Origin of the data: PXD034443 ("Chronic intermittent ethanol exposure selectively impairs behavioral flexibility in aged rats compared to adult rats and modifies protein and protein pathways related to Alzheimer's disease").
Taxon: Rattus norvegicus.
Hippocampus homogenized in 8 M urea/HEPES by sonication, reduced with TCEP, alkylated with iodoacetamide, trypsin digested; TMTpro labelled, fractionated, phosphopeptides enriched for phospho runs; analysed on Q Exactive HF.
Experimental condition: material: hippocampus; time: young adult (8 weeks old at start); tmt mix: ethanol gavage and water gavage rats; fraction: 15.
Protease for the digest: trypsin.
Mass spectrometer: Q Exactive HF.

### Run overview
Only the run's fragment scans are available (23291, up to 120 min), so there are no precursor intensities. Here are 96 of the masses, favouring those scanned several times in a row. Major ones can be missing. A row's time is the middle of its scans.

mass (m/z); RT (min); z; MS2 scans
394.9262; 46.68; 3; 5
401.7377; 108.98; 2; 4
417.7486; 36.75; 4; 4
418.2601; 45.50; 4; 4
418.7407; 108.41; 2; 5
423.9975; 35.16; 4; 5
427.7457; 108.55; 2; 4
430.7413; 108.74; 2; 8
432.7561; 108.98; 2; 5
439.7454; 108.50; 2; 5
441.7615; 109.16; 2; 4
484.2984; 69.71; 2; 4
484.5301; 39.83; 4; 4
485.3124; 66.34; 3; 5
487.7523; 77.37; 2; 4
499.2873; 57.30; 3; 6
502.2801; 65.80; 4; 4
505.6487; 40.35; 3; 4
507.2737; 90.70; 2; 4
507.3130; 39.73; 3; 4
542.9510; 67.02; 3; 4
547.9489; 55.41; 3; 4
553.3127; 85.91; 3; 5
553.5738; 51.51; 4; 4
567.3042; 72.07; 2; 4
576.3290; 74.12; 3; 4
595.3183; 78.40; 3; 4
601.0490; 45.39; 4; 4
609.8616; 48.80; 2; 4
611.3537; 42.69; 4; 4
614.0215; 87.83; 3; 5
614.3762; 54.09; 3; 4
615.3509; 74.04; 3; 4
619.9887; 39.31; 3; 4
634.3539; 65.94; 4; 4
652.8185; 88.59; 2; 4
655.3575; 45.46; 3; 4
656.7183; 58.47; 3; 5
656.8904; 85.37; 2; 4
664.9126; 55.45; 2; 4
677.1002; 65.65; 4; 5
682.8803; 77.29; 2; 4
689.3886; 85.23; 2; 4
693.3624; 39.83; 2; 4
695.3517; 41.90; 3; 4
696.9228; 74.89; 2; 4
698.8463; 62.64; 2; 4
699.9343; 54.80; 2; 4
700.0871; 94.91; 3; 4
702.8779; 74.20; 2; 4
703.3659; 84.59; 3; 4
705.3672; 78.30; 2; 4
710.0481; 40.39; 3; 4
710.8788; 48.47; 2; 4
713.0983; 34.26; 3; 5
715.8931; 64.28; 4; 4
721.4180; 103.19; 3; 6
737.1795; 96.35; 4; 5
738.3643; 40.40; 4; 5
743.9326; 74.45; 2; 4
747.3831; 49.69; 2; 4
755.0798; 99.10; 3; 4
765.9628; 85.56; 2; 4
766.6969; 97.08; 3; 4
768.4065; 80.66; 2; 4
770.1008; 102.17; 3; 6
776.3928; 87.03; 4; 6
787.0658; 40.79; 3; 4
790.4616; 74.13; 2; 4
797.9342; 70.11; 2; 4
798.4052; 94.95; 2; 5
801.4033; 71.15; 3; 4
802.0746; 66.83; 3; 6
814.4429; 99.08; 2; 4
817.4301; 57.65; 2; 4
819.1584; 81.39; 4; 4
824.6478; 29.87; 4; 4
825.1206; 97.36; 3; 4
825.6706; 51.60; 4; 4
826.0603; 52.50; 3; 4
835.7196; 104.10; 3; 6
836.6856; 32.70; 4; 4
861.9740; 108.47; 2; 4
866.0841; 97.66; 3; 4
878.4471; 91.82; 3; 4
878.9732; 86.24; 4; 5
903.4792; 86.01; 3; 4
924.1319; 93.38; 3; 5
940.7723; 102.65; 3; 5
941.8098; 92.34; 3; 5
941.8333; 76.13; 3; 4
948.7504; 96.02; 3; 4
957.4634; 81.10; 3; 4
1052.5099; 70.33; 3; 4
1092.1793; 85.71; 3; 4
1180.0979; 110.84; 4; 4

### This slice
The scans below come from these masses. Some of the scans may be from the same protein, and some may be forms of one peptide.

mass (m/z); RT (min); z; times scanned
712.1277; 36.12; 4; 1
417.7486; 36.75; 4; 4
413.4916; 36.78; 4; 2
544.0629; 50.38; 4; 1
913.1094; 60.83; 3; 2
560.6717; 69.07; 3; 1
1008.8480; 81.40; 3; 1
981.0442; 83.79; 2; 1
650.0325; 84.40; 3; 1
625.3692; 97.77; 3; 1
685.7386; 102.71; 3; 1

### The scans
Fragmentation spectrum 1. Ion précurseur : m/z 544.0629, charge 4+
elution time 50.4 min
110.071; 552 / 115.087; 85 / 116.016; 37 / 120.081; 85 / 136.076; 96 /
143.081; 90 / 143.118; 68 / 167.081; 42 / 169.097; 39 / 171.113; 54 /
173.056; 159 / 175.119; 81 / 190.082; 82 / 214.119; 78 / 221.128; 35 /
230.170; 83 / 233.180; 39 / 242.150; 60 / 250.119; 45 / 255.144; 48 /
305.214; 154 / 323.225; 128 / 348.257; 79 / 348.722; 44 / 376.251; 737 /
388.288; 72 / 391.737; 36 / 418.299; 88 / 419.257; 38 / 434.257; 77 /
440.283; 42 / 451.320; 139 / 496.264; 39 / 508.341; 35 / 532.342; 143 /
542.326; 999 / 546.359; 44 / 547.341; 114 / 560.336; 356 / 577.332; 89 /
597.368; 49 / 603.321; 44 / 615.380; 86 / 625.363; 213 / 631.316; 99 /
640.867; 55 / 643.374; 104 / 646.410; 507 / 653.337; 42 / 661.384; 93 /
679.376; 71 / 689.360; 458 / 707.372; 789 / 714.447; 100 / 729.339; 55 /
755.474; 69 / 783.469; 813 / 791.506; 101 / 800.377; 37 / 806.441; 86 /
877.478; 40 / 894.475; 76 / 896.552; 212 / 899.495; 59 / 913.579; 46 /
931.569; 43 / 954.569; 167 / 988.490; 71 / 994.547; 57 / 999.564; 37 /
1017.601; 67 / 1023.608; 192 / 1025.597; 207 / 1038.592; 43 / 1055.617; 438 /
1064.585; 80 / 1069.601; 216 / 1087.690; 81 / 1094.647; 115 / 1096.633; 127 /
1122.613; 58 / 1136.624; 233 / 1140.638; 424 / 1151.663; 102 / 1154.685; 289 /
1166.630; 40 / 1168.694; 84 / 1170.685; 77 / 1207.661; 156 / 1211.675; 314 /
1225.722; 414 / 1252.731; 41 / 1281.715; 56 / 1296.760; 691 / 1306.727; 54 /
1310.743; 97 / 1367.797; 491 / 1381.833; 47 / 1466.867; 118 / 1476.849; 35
Ranking:
1) (tmtpro)-APSM(ox)VAAAVTYSK(tmtpro)PR 0.99
Protein: ATP synthase F(0) complex subunit g, mitochondrial (Atp5mg, Q6PDU7)
Fragment matches: 115.09 (AA-CO internal) | 136.08 (Imm-Y) | 143.08 (AA internal) | 143.12 (VA-CO internal) | 171.11 (VA internal) | 175.12 (y1) | 214.12 (AAA internal) | 242.15 (VAA internal) | 255.14 (y2-NH3) | 305.21 (intact tag) | 348.26 (a1) | 376.25 (b1) | 532.34 (a3) | 542.33 (b3-H2O) | 560.34 (b3) | 643.37 (b4-CH4SO) | 679.38 (a4) | 689.36 (b4-H2O) | 707.37 (b4) | 791.51 (y4) | 806.44 (b5) | 877.48 (b6) | 899.50 (y14^2+) | 954.57 (y5) | 1038.59 (y6-NH3) | 1055.62 (y6) | 1154.69 (y7) | 1225.72 (y8) | 1296.76 (y9) | 1367.80 (y10) | 1466.87 (y11)

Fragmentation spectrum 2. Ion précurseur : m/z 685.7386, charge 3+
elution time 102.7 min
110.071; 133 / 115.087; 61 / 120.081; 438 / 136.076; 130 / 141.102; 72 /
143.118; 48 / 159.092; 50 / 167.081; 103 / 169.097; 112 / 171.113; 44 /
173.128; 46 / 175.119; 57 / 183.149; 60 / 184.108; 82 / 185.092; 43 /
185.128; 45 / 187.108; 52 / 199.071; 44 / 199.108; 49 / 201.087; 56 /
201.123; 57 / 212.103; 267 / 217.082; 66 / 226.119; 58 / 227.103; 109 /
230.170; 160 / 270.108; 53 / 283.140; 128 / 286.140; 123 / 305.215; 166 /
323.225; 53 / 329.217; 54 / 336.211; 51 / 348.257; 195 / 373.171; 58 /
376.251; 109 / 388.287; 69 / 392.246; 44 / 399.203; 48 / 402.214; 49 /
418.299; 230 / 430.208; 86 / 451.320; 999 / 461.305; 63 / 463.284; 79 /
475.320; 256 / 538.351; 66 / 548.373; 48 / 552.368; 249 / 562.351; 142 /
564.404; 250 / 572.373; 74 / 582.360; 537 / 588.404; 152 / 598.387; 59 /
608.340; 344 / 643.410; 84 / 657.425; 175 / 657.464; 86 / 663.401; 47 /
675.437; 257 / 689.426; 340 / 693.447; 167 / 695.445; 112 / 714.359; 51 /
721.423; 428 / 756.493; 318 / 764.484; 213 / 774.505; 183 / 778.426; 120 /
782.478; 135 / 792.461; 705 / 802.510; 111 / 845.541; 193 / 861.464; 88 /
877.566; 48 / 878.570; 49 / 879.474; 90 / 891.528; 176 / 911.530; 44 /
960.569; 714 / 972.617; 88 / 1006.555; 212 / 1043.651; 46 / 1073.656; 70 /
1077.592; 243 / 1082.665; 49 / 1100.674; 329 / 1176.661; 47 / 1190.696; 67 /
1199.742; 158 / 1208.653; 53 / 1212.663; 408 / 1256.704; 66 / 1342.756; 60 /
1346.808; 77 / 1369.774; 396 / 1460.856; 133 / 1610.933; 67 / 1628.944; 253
Ranking:
1) (tmtpro)-IGLSVADLAESIMK(tmtpro) 0.99
Protein: L-lactate dehydrogenase A chain (Ldha, P04642)
Fragment matches: 286.14 (VAD internal) | 305.22 (intact tag) | 373.17 (SVAD internal) | 418.30 (b1) | 451.32 (y1) | 475.32 (b2) | 582.36 (y2) | 588.40 (b3) | 657.43 (b4-H2O) | 675.44 (b4) | 695.45 (y3) | 756.49 (b5-H2O) | 774.51 (b5) | 782.48 (y4) | 845.54 (b6) | 960.57 (b7) | 1073.66 (b8) | 1342.76 (b11-H2O)

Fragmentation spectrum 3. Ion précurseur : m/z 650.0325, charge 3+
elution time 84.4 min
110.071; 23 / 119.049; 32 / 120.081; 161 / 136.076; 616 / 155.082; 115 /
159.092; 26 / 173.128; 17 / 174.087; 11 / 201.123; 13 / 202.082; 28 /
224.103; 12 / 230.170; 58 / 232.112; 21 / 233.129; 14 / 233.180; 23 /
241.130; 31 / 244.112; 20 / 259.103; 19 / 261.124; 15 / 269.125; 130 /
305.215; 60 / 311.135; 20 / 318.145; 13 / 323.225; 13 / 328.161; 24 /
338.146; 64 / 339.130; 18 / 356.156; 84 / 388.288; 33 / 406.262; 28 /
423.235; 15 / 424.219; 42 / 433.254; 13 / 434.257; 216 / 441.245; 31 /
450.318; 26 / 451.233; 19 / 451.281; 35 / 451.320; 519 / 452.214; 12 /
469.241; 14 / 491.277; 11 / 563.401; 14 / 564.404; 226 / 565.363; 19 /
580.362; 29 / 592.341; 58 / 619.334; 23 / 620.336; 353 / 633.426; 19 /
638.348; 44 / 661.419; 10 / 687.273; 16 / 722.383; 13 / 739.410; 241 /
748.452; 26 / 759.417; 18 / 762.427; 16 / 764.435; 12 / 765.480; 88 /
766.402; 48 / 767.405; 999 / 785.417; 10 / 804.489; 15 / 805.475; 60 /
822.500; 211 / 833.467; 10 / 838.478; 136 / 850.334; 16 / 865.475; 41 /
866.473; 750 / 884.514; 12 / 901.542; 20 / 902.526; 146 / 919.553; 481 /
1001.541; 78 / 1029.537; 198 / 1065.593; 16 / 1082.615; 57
Ranking:
1) (tmtpro)-EWFVYPGNSLK(tmtpro) 0.99
Protein: Constitutive coactivator of peroxisome proliferator-activated receptor gamma (Fam120b, A0A0G2K8J8)
Fragment matches: 120.08 (Imm-F) | 136.08 (Imm-Y) | 155.08 (PG internal) | 159.09 (Imm-W) | 173.13 (SL-CO internal) | 174.09 (NS-CO internal) | 201.12 (SL internal) | 202.08 (NS internal) | 233.13 (YP-CO internal) | 259.10 (GNS internal) | 261.12 (YP internal) | 269.13 (PGN internal) | 305.22 (intact tag) | 318.15 (YPG internal) | 356.16 (PGNS internal) | 406.26 (a1) | 434.26 (b1) | 451.32 (y1) | 469.24 (PGNSL internal) | 564.40 (y2) | 592.34 (a2) | 620.34 (b2) | 633.43 (y3-H2O) | 739.41 (a3) | 748.45 (y4-NH3) | 765.48 (y4) | 767.41 (b3) | 804.49 (y5-H2O) | 805.48 (y5-NH3) | 822.50 (y5) | 838.48 (a4) | 866.47 (b4) | 901.54 (y6-H2O) | 902.53 (y6-NH3) | 919.55 (y6) | 1001.54 (a5) | 1029.54 (b5) | 1065.59 (y7-NH3) | 1082.62 (y7)

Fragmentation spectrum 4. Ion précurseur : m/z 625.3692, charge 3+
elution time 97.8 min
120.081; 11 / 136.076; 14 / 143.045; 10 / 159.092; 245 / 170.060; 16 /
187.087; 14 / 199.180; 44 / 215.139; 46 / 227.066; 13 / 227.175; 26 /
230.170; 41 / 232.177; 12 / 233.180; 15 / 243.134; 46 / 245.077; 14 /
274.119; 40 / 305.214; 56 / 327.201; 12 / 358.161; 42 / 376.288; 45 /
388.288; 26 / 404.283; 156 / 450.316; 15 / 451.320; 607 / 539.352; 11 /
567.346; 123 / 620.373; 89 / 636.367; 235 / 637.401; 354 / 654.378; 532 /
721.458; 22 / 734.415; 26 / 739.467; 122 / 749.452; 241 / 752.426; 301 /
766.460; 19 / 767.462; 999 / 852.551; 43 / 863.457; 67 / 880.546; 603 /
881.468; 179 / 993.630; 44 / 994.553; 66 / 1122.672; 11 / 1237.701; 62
Ranking:
1) (tmtpro)-VYSLLLEDWK(tmtpro) 0.99
Protein: Constitutive coactivator of peroxisome proliferator-activated receptor gamma (Fam120b, A0A0G2K8J8)
Fragment matches: 136.08 (Imm-Y) | 159.09 (Imm-W) | 199.18 (LL-CO internal) | 215.14 (LE-CO internal) | 227.07 (ED-H2O internal) | 227.18 (LL internal) | 243.13 (LE internal) | 245.08 (ED internal) | 305.21 (intact tag) | 358.16 (LED internal) | 376.29 (a1) | 404.28 (b1) | 451.32 (y1) | 539.35 (a2) | 567.35 (b2) | 620.37 (y2-NH3) | 636.37 (b3-H2O) | 637.40 (y2) | 654.38 (b3) | 734.42 (y3-H2O) | 739.47 (a4) | 749.45 (b4-H2O) | 752.43 (y3) | 767.46 (b4) | 852.55 (a5) | 863.46 (y4-H2O) | 880.55 (b5) | 881.47 (y4) | 993.63 (b6) | 994.55 (y5) | 1122.67 (b7) | 1237.70 (b8)

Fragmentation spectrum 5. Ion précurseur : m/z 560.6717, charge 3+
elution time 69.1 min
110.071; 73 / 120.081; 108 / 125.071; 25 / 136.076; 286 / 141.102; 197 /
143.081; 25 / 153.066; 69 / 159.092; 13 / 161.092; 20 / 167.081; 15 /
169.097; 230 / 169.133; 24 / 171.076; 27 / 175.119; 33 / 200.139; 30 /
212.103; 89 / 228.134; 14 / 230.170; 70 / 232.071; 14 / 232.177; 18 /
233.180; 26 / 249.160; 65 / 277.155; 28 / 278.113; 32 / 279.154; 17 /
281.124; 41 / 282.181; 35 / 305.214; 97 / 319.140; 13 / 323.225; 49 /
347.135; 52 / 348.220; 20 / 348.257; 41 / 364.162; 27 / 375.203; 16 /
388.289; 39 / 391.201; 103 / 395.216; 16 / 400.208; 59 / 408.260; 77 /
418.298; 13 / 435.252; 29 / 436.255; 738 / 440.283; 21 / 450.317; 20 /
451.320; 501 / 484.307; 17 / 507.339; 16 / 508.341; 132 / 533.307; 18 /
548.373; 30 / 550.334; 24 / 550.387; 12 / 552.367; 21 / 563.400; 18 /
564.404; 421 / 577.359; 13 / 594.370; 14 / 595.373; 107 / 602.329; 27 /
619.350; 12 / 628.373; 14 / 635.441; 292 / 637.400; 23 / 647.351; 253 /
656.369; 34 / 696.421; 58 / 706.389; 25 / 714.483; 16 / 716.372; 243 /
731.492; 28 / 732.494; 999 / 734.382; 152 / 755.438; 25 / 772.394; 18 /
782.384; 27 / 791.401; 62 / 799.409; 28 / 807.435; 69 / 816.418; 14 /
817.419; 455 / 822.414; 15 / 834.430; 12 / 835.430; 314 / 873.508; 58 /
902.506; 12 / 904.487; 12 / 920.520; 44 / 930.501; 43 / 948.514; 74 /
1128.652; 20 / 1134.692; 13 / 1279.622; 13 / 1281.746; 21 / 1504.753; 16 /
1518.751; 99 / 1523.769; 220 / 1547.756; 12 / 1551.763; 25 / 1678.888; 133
Ranking:
1) (tmtpro)-MPNSTIPALK(tmtpro) 0.99
Protein: Lysophospholipid acyltransferase 5 (Lpcat3, Q5FVN0)
Fragment matches: 141.10 (PA-CO internal) | 169.10 (PA internal) | 212.10 (PN internal) | 282.18 (IPA internal) | 305.21 (intact tag) | 408.26 (a1) | 436.26 (b1) | 451.32 (y1) | 533.31 (b2) | 564.40 (y2) | 619.35 (a3) | 635.44 (y3) | 647.35 (b3) | 706.39 (a4) | 714.48 (y4-H2O) | 716.37 (b4-H2O) | 732.49 (y4) | 734.38 (b4) | 807.44 (a5) | 817.42 (b5-H2O) | 835.43 (b5) | 920.52 (a6) | 930.50 (b6-H2O) | 948.51 (b6)

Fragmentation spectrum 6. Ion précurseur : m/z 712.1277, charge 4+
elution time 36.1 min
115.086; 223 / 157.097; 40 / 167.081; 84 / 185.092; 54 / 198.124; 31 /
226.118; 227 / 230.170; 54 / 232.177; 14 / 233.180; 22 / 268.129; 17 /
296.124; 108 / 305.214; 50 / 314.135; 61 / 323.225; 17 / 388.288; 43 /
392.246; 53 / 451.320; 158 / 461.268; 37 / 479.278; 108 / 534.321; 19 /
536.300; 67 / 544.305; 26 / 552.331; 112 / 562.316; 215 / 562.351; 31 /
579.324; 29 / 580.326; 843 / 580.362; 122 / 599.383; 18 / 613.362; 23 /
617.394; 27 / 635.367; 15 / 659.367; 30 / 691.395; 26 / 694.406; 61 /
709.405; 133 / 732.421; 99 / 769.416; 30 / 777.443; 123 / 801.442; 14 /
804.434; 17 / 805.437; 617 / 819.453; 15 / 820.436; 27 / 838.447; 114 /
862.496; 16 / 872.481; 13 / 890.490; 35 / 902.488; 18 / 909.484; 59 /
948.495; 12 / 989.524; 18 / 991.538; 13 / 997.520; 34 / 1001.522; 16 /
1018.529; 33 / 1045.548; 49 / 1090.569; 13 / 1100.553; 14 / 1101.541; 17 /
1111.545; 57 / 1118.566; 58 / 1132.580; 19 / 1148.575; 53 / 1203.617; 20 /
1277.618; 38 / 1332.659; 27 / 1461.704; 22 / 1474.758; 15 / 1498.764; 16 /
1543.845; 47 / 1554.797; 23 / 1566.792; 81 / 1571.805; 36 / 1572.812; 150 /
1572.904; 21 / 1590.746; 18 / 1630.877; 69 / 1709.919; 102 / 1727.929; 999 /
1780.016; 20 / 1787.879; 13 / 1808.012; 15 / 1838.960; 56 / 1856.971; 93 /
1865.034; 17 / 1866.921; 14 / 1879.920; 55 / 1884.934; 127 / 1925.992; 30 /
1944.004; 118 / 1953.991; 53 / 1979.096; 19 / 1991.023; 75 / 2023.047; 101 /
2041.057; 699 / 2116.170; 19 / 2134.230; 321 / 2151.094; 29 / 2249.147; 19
Ranking:
1) (tmtpro)-SSTPQPSEPSK(tmtpro)DSAEEEK(tmtpro) 0.99
Protein: DDHD domain containing 1 (Ddhd1, A0A8I5ZSB2)
Fragment matches: 157.10 (PS-CO internal) | 167.08 (PS-H2O internal) | 185.09 (PS internal) | 198.12 (PQ-CO internal) | 226.12 (PQ internal) | 296.12 (PSE-H2O internal) | 305.21 (intact tag) | 314.14 (PSE internal) | 392.25 (b1) | 451.32 (y1) | 461.27 (b2-H2O) | 479.28 (b2) | 552.33 (a3) | 562.32 (b3-H2O) | 562.35 (y2-H2O) | 580.33 (b3) | 580.36 (y2) | 599.38 (PSK(tmtpro)-H2O internal) | 617.39 (PSK(tmtpro) internal) | 635.37 (SK(tmtpro)D internal) | 659.37 (b4-H2O) | 691.40 (y3-H2O) | 709.41 (y3) | 732.42 (PSK(tmtpro)D internal) | 777.44 (a5) | 805.44 (b5) | 819.45 (PSK(tmtpro)DS internal) | 820.44 (y4-H2O) | 838.45 (y4) | 890.49 (PSK(tmtpro)DSA internal) | 902.49 (b6) | 909.48 (y5) | 989.52 (b7) | 1090.57 (a8) | 1100.55 (b8-H2O) | 1101.54 (b8-NH3) | 1111.55 (y7) | 1118.57 (b8) | 1543.85 (y8) | 1630.88 (y9) | 1709.92 (y10-H2O) | 1727.93 (y10) | 1838.96 (y11-H2O) | 1856.97 (y11) | 1925.99 (y12-H2O) | 1944.00 (y12) | 1991.02 (b14-NH3) | 2023.05 (y13-H2O) | 2041.06 (y13) | 2151.09 (y14-H2O)

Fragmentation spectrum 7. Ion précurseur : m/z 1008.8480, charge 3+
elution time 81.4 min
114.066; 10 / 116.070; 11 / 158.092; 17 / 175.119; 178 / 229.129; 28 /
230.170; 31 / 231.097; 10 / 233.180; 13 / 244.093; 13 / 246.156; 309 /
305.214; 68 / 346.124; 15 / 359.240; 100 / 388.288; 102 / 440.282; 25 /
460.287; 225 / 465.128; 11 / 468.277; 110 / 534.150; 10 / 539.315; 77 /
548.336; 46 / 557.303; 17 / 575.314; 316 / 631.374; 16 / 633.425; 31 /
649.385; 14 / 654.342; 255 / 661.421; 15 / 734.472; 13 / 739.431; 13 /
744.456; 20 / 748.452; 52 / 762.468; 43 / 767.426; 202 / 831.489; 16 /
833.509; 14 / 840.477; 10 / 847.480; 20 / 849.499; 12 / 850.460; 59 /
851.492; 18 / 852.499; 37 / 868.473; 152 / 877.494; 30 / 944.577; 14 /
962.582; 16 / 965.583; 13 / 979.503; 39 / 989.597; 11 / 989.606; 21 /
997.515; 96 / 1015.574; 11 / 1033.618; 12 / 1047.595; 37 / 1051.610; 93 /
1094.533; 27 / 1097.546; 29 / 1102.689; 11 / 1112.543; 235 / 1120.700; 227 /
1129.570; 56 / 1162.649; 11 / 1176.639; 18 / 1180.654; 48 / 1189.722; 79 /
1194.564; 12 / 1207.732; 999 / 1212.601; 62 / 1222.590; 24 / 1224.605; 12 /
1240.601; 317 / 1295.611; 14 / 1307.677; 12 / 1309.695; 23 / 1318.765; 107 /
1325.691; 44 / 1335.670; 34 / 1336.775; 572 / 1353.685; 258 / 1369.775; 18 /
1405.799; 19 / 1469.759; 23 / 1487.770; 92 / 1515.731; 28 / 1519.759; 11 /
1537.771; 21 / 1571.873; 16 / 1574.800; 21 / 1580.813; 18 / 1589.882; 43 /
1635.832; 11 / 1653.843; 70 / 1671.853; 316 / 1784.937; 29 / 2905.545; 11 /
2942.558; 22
Ranking:
1) (tmtpro)-YADLTEDQLPSC(triox)ESLK(tmtpro)DTIAR 0.90
Protein: Phosphoglycerate mutase 1 (Pgam1, P25113)
Fragment matches: 158.09 (y1-NH3) | 175.12 (y1) | 229.13 (y2-NH3) | 231.10 (TE internal) | 244.09 (DQ internal) | 246.16 (y2) | 305.21 (intact tag) | 346.12 (TED internal) | 359.24 (y3) | 440.28 (a1) | 460.29 (y4) | 465.13 (PSC(triox)E internal) | 468.28 (b1) | 539.32 (b2) | 548.34 (K(tmtpro)D internal) | 557.30 (y5-H2O) | 575.31 (y5) | 631.37 (K(tmtpro)DT-H2O internal) | 633.43 (SLK(tmtpro) internal) | 649.39 (K(tmtpro)DT internal) | 654.34 (b3) | 661.42 (LK(tmtpro)D internal) | 739.43 (a4) | 748.45 (SLK(tmtpro)D internal) | 762.47 (ESLK(tmtpro) internal) | 767.43 (b4) | 840.48 (a5) | 850.46 (b5-H2O) | 868.47 (b5) | 979.50 (b6-H2O) | 989.61 (y6-H2O) | 997.52 (b6) | 1094.53 (b7-H2O) | 1102.69 (y7-H2O) | 1112.54 (b7) | 1120.70 (y7) | 1129.57 (y17^2+) | 1189.72 (y8-H2O) | 1207.73 (y8) | 1212.60 (a8) | 1222.59 (b8-H2O) | 1240.60 (b8) | 1318.77 (y9-H2O) | 1325.69 (a9) | 1335.67 (b9-H2O) | 1336.78 (y9) | 1353.69 (b9) | 1469.76 (y10-H2O) | 1487.77 (y10) | 1519.76 (b11-H2O) | 1537.77 (b11) | 1574.80 (y11) | 1653.84 (y12-H2O) | 1671.85 (y12) | 1784.94 (y13)

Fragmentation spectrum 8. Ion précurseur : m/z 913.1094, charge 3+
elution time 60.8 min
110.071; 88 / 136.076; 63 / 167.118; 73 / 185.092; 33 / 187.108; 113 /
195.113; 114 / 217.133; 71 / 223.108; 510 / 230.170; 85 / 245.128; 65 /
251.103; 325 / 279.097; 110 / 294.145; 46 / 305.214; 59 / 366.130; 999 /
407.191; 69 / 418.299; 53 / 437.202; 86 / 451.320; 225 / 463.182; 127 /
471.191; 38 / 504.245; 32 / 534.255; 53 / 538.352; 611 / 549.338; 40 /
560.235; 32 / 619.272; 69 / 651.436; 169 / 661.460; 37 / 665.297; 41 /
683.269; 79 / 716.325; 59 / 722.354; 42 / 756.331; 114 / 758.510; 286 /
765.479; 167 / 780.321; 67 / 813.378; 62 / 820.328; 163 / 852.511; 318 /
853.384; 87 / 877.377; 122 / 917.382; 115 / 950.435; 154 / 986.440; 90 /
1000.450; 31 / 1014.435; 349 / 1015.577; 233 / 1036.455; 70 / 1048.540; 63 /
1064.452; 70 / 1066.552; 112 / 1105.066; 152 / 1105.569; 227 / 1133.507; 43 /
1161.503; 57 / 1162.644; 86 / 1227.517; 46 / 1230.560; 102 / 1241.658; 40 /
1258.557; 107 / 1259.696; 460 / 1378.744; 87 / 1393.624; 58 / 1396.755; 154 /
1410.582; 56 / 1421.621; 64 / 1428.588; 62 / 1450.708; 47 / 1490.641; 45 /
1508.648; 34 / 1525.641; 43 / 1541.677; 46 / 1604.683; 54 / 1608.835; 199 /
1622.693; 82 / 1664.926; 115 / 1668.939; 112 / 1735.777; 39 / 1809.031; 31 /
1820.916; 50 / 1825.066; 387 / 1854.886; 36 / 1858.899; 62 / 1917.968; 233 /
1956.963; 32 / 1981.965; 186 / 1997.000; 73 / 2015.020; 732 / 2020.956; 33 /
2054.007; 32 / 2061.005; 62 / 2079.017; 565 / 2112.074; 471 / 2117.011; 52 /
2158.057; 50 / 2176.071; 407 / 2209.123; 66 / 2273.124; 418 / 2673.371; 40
Ranking:
1) SYDVPPPPM(ox)EPDHPFYSNISK(tmtpro) 0.75
2) SYDVPPPP(ox)MEPDHPFYSNISK(tmtpro) 0.10
3) SYDVP(ox)PPPMEPDHPFYSNISK(tmtpro) 0.10
Protein: Phosphoglycerate mutase 1 (Pgam1, P25113)
Fragment matches for the first candidate: 110.07 (Imm-H) | 136.08 (Imm-Y) | 167.12 (PP-CO internal) | 195.11 (PP internal) | 217.13 (PF-CO internal) | 223.11 (a2) | 245.13 (PF internal) | 251.10 (b2) | 279.10 (YD internal) | 305.21 (intact tag) | 366.13 (b3) | 451.32 (y1) | 471.19 (PPM(ox)E internal) | 538.35 (y2) | 651.44 (y3) | 665.30 (PPPPM(ox)E internal) | 683.27 (PPM(ox)EPD internal) | 722.35 (PFYSNI internal) | 765.48 (y4) | 852.51 (y5) | 1000.45 (b9) | 1015.58 (y6) | 1162.64 (y7) | 1259.70 (y8) | 1378.74 (y9-H2O) | 1396.76 (y9) | 1608.84 (y11) | 1820.92 (y13-CH4SO) | 1917.97 (y14-CH4SO) | 1981.97 (y14) | 2015.02 (y15-CH4SO) | 2061.01 (y15-H2O) | 2079.02 (y15) | 2112.07 (y16-CH4SO) | 2158.06 (y16-H2O) | 2176.07 (y16) | 2209.12 (y17-CH4SO) | 2273.12 (y17)

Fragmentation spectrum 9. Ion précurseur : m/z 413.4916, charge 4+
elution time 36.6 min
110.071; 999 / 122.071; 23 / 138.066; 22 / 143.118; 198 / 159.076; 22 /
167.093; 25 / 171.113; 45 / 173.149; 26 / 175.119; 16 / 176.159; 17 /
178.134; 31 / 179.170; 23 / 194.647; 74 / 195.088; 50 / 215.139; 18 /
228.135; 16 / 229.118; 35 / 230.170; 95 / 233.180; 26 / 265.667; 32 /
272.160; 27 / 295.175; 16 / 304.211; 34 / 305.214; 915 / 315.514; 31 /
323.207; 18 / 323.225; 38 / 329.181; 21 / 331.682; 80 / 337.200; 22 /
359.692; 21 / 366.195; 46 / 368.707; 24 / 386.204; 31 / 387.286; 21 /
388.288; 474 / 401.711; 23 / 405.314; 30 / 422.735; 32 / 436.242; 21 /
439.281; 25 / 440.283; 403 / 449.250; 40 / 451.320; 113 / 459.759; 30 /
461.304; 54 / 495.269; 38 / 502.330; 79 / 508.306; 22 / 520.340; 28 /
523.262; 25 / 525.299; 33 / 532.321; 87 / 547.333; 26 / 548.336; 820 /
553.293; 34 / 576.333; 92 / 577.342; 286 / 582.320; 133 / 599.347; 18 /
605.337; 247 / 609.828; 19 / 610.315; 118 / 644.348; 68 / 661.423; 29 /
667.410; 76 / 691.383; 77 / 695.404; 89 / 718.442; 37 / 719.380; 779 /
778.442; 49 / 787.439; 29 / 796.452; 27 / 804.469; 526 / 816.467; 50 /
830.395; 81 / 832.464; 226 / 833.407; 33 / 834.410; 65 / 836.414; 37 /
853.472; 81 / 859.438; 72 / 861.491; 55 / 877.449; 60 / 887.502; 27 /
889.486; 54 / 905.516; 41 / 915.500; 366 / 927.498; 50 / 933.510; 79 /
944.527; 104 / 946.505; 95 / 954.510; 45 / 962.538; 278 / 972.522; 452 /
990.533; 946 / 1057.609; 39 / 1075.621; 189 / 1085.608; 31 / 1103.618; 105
Ranking:
1) (tmtpro)-HYGGLTGLN(-nh3)K(tmtpro) 0.90
Protein: Phosphoglycerate mutase 1 (Pgam1, P25113) (or a close relative)
Fragment matches: 110.07 (Imm-H) | 143.12 (GL-CO internal) | 159.08 (TG internal) | 171.11 (GL internal) | 215.14 (LT internal) | 228.14 (GGL internal) | 272.16 (GLT internal) | 305.21 (intact tag) | 329.18 (GGLT internal) | 331.68 (b3^2+) | 451.32 (y1) | 548.34 (y2) | 577.34 (a2) | 605.34 (b2) | 644.35 (b3-H2O) | 661.42 (y3) | 691.38 (a4) | 718.44 (y4) | 719.38 (b4) | 804.47 (a5) | 832.46 (b5) | 905.52 (a6) | 915.50 (b6-H2O) | 933.51 (b6) | 962.54 (a7) | 972.52 (b7-H2O) | 990.53 (b7) | 1075.62 (a8) | 1085.61 (b8-H2O) | 1103.62 (b8)

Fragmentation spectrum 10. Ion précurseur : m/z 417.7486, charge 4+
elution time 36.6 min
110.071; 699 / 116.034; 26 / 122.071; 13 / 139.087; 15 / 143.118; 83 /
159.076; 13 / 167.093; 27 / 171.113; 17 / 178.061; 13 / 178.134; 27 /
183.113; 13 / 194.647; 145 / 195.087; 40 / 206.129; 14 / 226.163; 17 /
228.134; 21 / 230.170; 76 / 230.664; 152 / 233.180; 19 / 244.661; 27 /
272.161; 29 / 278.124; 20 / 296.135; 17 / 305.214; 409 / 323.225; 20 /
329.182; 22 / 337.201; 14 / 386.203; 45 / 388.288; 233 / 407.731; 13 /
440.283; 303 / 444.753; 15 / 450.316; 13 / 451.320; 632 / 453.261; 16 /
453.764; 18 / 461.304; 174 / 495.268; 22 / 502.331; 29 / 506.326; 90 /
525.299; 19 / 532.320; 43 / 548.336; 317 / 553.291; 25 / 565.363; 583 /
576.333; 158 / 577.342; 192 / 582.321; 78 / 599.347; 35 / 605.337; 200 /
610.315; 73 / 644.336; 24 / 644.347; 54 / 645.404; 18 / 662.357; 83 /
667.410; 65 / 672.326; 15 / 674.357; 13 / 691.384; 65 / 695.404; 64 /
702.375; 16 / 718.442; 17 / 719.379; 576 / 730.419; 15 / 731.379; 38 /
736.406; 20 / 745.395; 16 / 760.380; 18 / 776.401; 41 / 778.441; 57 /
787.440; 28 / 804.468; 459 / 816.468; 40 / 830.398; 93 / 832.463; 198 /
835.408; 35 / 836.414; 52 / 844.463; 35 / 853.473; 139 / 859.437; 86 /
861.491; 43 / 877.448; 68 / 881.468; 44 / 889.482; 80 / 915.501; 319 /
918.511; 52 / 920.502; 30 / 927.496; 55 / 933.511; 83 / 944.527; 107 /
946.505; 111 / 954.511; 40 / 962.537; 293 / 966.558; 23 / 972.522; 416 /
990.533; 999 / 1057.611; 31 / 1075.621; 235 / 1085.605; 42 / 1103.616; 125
Against scan 9, the neutral mass is about 17.03 Da heavier. Shared peaks include that scan's b2, b4, b5, b6, b7, b8 and y1. Shifted by that mass: scan 9's y2 to 565.36.
Ranking:
1) (tmtpro)-HYGGLTGLNK(tmtpro) 0.99
Protein: Phosphoglycerate mutase 1 (Pgam1, P25113) (or a close relative)
Fragment matches: 110.07 (Imm-H) | 143.12 (GL-CO internal) | 159.08 (TG internal) | 171.11 (GL internal) | 226.16 (y1^2+) | 228.13 (LN internal) | 272.16 (GLT internal) | 305.21 (intact tag) | 329.18 (GGLT internal) | 386.20 (TGLN internal) | 407.73 (b5-H2O^2+) | 451.32 (y1) | 532.32 (y8^2+) | 548.34 (y2-NH3) | 565.36 (y2) | 577.34 (a2) | 605.34 (b2) | 644.35 (b3-H2O) | 662.36 (b3) | 691.38 (a4) | 718.44 (y4-NH3) | 719.38 (b4) | 804.47 (a5) | 832.46 (b5) | 915.50 (b6-H2O) | 933.51 (b6) | 962.54 (a7) | 972.52 (b7-H2O) | 990.53 (b7) | 1075.62 (a8) | 1085.61 (b8-H2O) | 1103.62 (b8)

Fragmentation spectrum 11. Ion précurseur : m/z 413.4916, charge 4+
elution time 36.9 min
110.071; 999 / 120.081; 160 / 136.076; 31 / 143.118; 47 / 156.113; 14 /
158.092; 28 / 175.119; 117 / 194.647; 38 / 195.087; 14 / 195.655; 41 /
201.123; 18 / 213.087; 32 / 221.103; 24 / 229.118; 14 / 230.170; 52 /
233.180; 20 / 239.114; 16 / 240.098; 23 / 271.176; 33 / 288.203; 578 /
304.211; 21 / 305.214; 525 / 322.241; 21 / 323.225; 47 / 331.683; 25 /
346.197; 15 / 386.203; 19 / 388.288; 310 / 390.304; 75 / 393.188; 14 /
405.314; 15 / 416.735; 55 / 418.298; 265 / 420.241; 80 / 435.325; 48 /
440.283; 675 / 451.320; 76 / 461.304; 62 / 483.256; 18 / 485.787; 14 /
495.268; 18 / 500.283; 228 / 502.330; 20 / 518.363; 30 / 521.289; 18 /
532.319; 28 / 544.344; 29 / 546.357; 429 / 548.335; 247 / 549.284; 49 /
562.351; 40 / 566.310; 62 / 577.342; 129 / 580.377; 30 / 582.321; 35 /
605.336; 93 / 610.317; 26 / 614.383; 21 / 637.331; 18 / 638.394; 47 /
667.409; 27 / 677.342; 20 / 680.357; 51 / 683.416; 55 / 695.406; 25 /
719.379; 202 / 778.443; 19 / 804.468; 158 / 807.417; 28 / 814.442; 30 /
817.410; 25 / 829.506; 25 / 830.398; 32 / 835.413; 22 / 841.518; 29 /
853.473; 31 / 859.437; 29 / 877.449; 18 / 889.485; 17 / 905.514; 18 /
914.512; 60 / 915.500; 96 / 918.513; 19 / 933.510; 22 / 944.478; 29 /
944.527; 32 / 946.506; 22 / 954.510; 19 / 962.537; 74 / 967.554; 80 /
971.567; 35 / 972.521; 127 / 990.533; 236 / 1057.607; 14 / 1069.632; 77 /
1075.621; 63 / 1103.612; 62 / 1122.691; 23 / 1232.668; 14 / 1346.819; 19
Same precursor as scan 9 and at about the same time. Recurring here: scan 9's b2, b3^2+, b4, b6, b7, b8, y1 and y2.
Ranking:
1) (tmtpro)-HYGGLTGLN(-nh3)K(tmtpro) 0.90
Protein: Phosphoglycerate mutase 1 (Pgam1, P25113) (or a close relative)
Fragment matches: 110.07 (Imm-H) | 136.08 (Imm-Y) | 305.21 (intact tag) | 331.68 (b3^2+) | 416.74 (b5^2+) | 451.32 (y1) | 548.34 (y2) | 577.34 (a2) | 605.34 (b2) | 719.38 (b4) | 905.51 (a6) | 915.50 (b6-H2O) | 933.51 (b6) | 962.54 (a7) | 972.52 (b7-H2O) | 990.53 (b7) | 1075.62 (a8) | 1103.61 (b8)

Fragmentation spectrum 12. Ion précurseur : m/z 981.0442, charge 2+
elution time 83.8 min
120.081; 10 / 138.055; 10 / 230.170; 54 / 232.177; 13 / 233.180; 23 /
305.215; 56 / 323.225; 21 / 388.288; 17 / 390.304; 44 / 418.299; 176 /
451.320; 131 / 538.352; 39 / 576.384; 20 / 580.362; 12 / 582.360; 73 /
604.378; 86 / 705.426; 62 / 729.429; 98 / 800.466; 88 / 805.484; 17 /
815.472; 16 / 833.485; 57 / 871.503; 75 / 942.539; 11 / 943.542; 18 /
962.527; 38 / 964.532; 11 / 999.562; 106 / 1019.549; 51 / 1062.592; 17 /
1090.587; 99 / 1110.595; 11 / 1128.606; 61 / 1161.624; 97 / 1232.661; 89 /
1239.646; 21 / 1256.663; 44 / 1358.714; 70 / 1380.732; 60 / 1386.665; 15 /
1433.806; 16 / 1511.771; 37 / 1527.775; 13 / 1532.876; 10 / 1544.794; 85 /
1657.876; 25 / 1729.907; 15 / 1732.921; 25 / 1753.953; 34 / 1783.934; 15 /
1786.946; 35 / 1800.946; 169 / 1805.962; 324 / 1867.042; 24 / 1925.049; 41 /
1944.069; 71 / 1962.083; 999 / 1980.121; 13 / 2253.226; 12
Ranking:
1) (tmtpro)-LWTQEGAAAFMK(tmtpro) 0.99
Protein: Mitochondrial glutamate carrier 2 (Slc25a18, Q505J6)
Fragment matches: 120.08 (Imm-F) | 305.22 (intact tag) | 390.30 (a1) | 418.30 (b1) | 451.32 (y1) | 576.38 (a2) | 582.36 (y2) | 604.38 (b2) | 705.43 (b3) | 729.43 (y3) | 800.47 (y4) | 805.48 (a4) | 815.47 (b4-H2O) | 833.49 (b4) | 871.50 (y5) | 942.54 (y6) | 962.53 (b5) | 999.56 (y7) | 1019.55 (b6) | 1062.59 (a7) | 1090.59 (b7) | 1110.60 (y8-H2O) | 1128.61 (y8) | 1161.62 (b8) | 1232.66 (b9) | 1239.65 (y9-NH3) | 1256.66 (y9)

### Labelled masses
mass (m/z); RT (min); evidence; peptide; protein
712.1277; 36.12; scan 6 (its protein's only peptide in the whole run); (tmtpro)-SSTPQPSEPSK(tmtpro)DSAEEEK(tmtpro); Ddhd1 (rests on one peptide)
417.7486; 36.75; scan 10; (tmtpro)-HYGGLTGLNK(tmtpro); Pgam1 (or a close relative)
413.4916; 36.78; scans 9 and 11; (tmtpro)-HYGGLTGLN(-nh3)K(tmtpro); Pgam1 (or a close relative)
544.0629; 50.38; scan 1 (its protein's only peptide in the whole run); (tmtpro)-APSM(ox)VAAAVTYSK(tmtpro)PR; Atp5mg (rests on one peptide)
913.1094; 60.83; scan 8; SYDVPPPPM(ox)EPDHPFYSNISK(tmtpro) (site uncertain); Pgam1
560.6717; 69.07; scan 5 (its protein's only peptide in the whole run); (tmtpro)-MPNSTIPALK(tmtpro); Lpcat3 (rests on one peptide)
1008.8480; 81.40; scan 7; (tmtpro)-YADLTEDQLPSC(triox)ESLK(tmtpro)DTIAR; Pgam1
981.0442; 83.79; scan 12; (tmtpro)-LWTQEGAAAFMK(tmtpro); Slc25a18
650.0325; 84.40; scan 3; (tmtpro)-EWFVYPGNSLK(tmtpro); Fam120b
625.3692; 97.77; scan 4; (tmtpro)-VYSLLLEDWK(tmtpro); Fam120b
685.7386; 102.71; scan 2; (tmtpro)-IGLSVADLAESIMK(tmtpro); Ldha

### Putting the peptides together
- Scans 3 and 4: 2 peptides of Constitutive coactivator of peroxisome proliferator-activated receptor gamma (Fam120b, A0A0G2K8J8). These scans cover residues 506-515 and 526-536 of its 789 residues.
- Scans 7, 8, 9, 10 and 11: 3 peptides of Phosphoglycerate mutase 1 (Pgam1, P25113). These scans cover residues 91-100, 118-138 and 142-162 of its 254 residues. 1 of the peptides could also come from a close relative.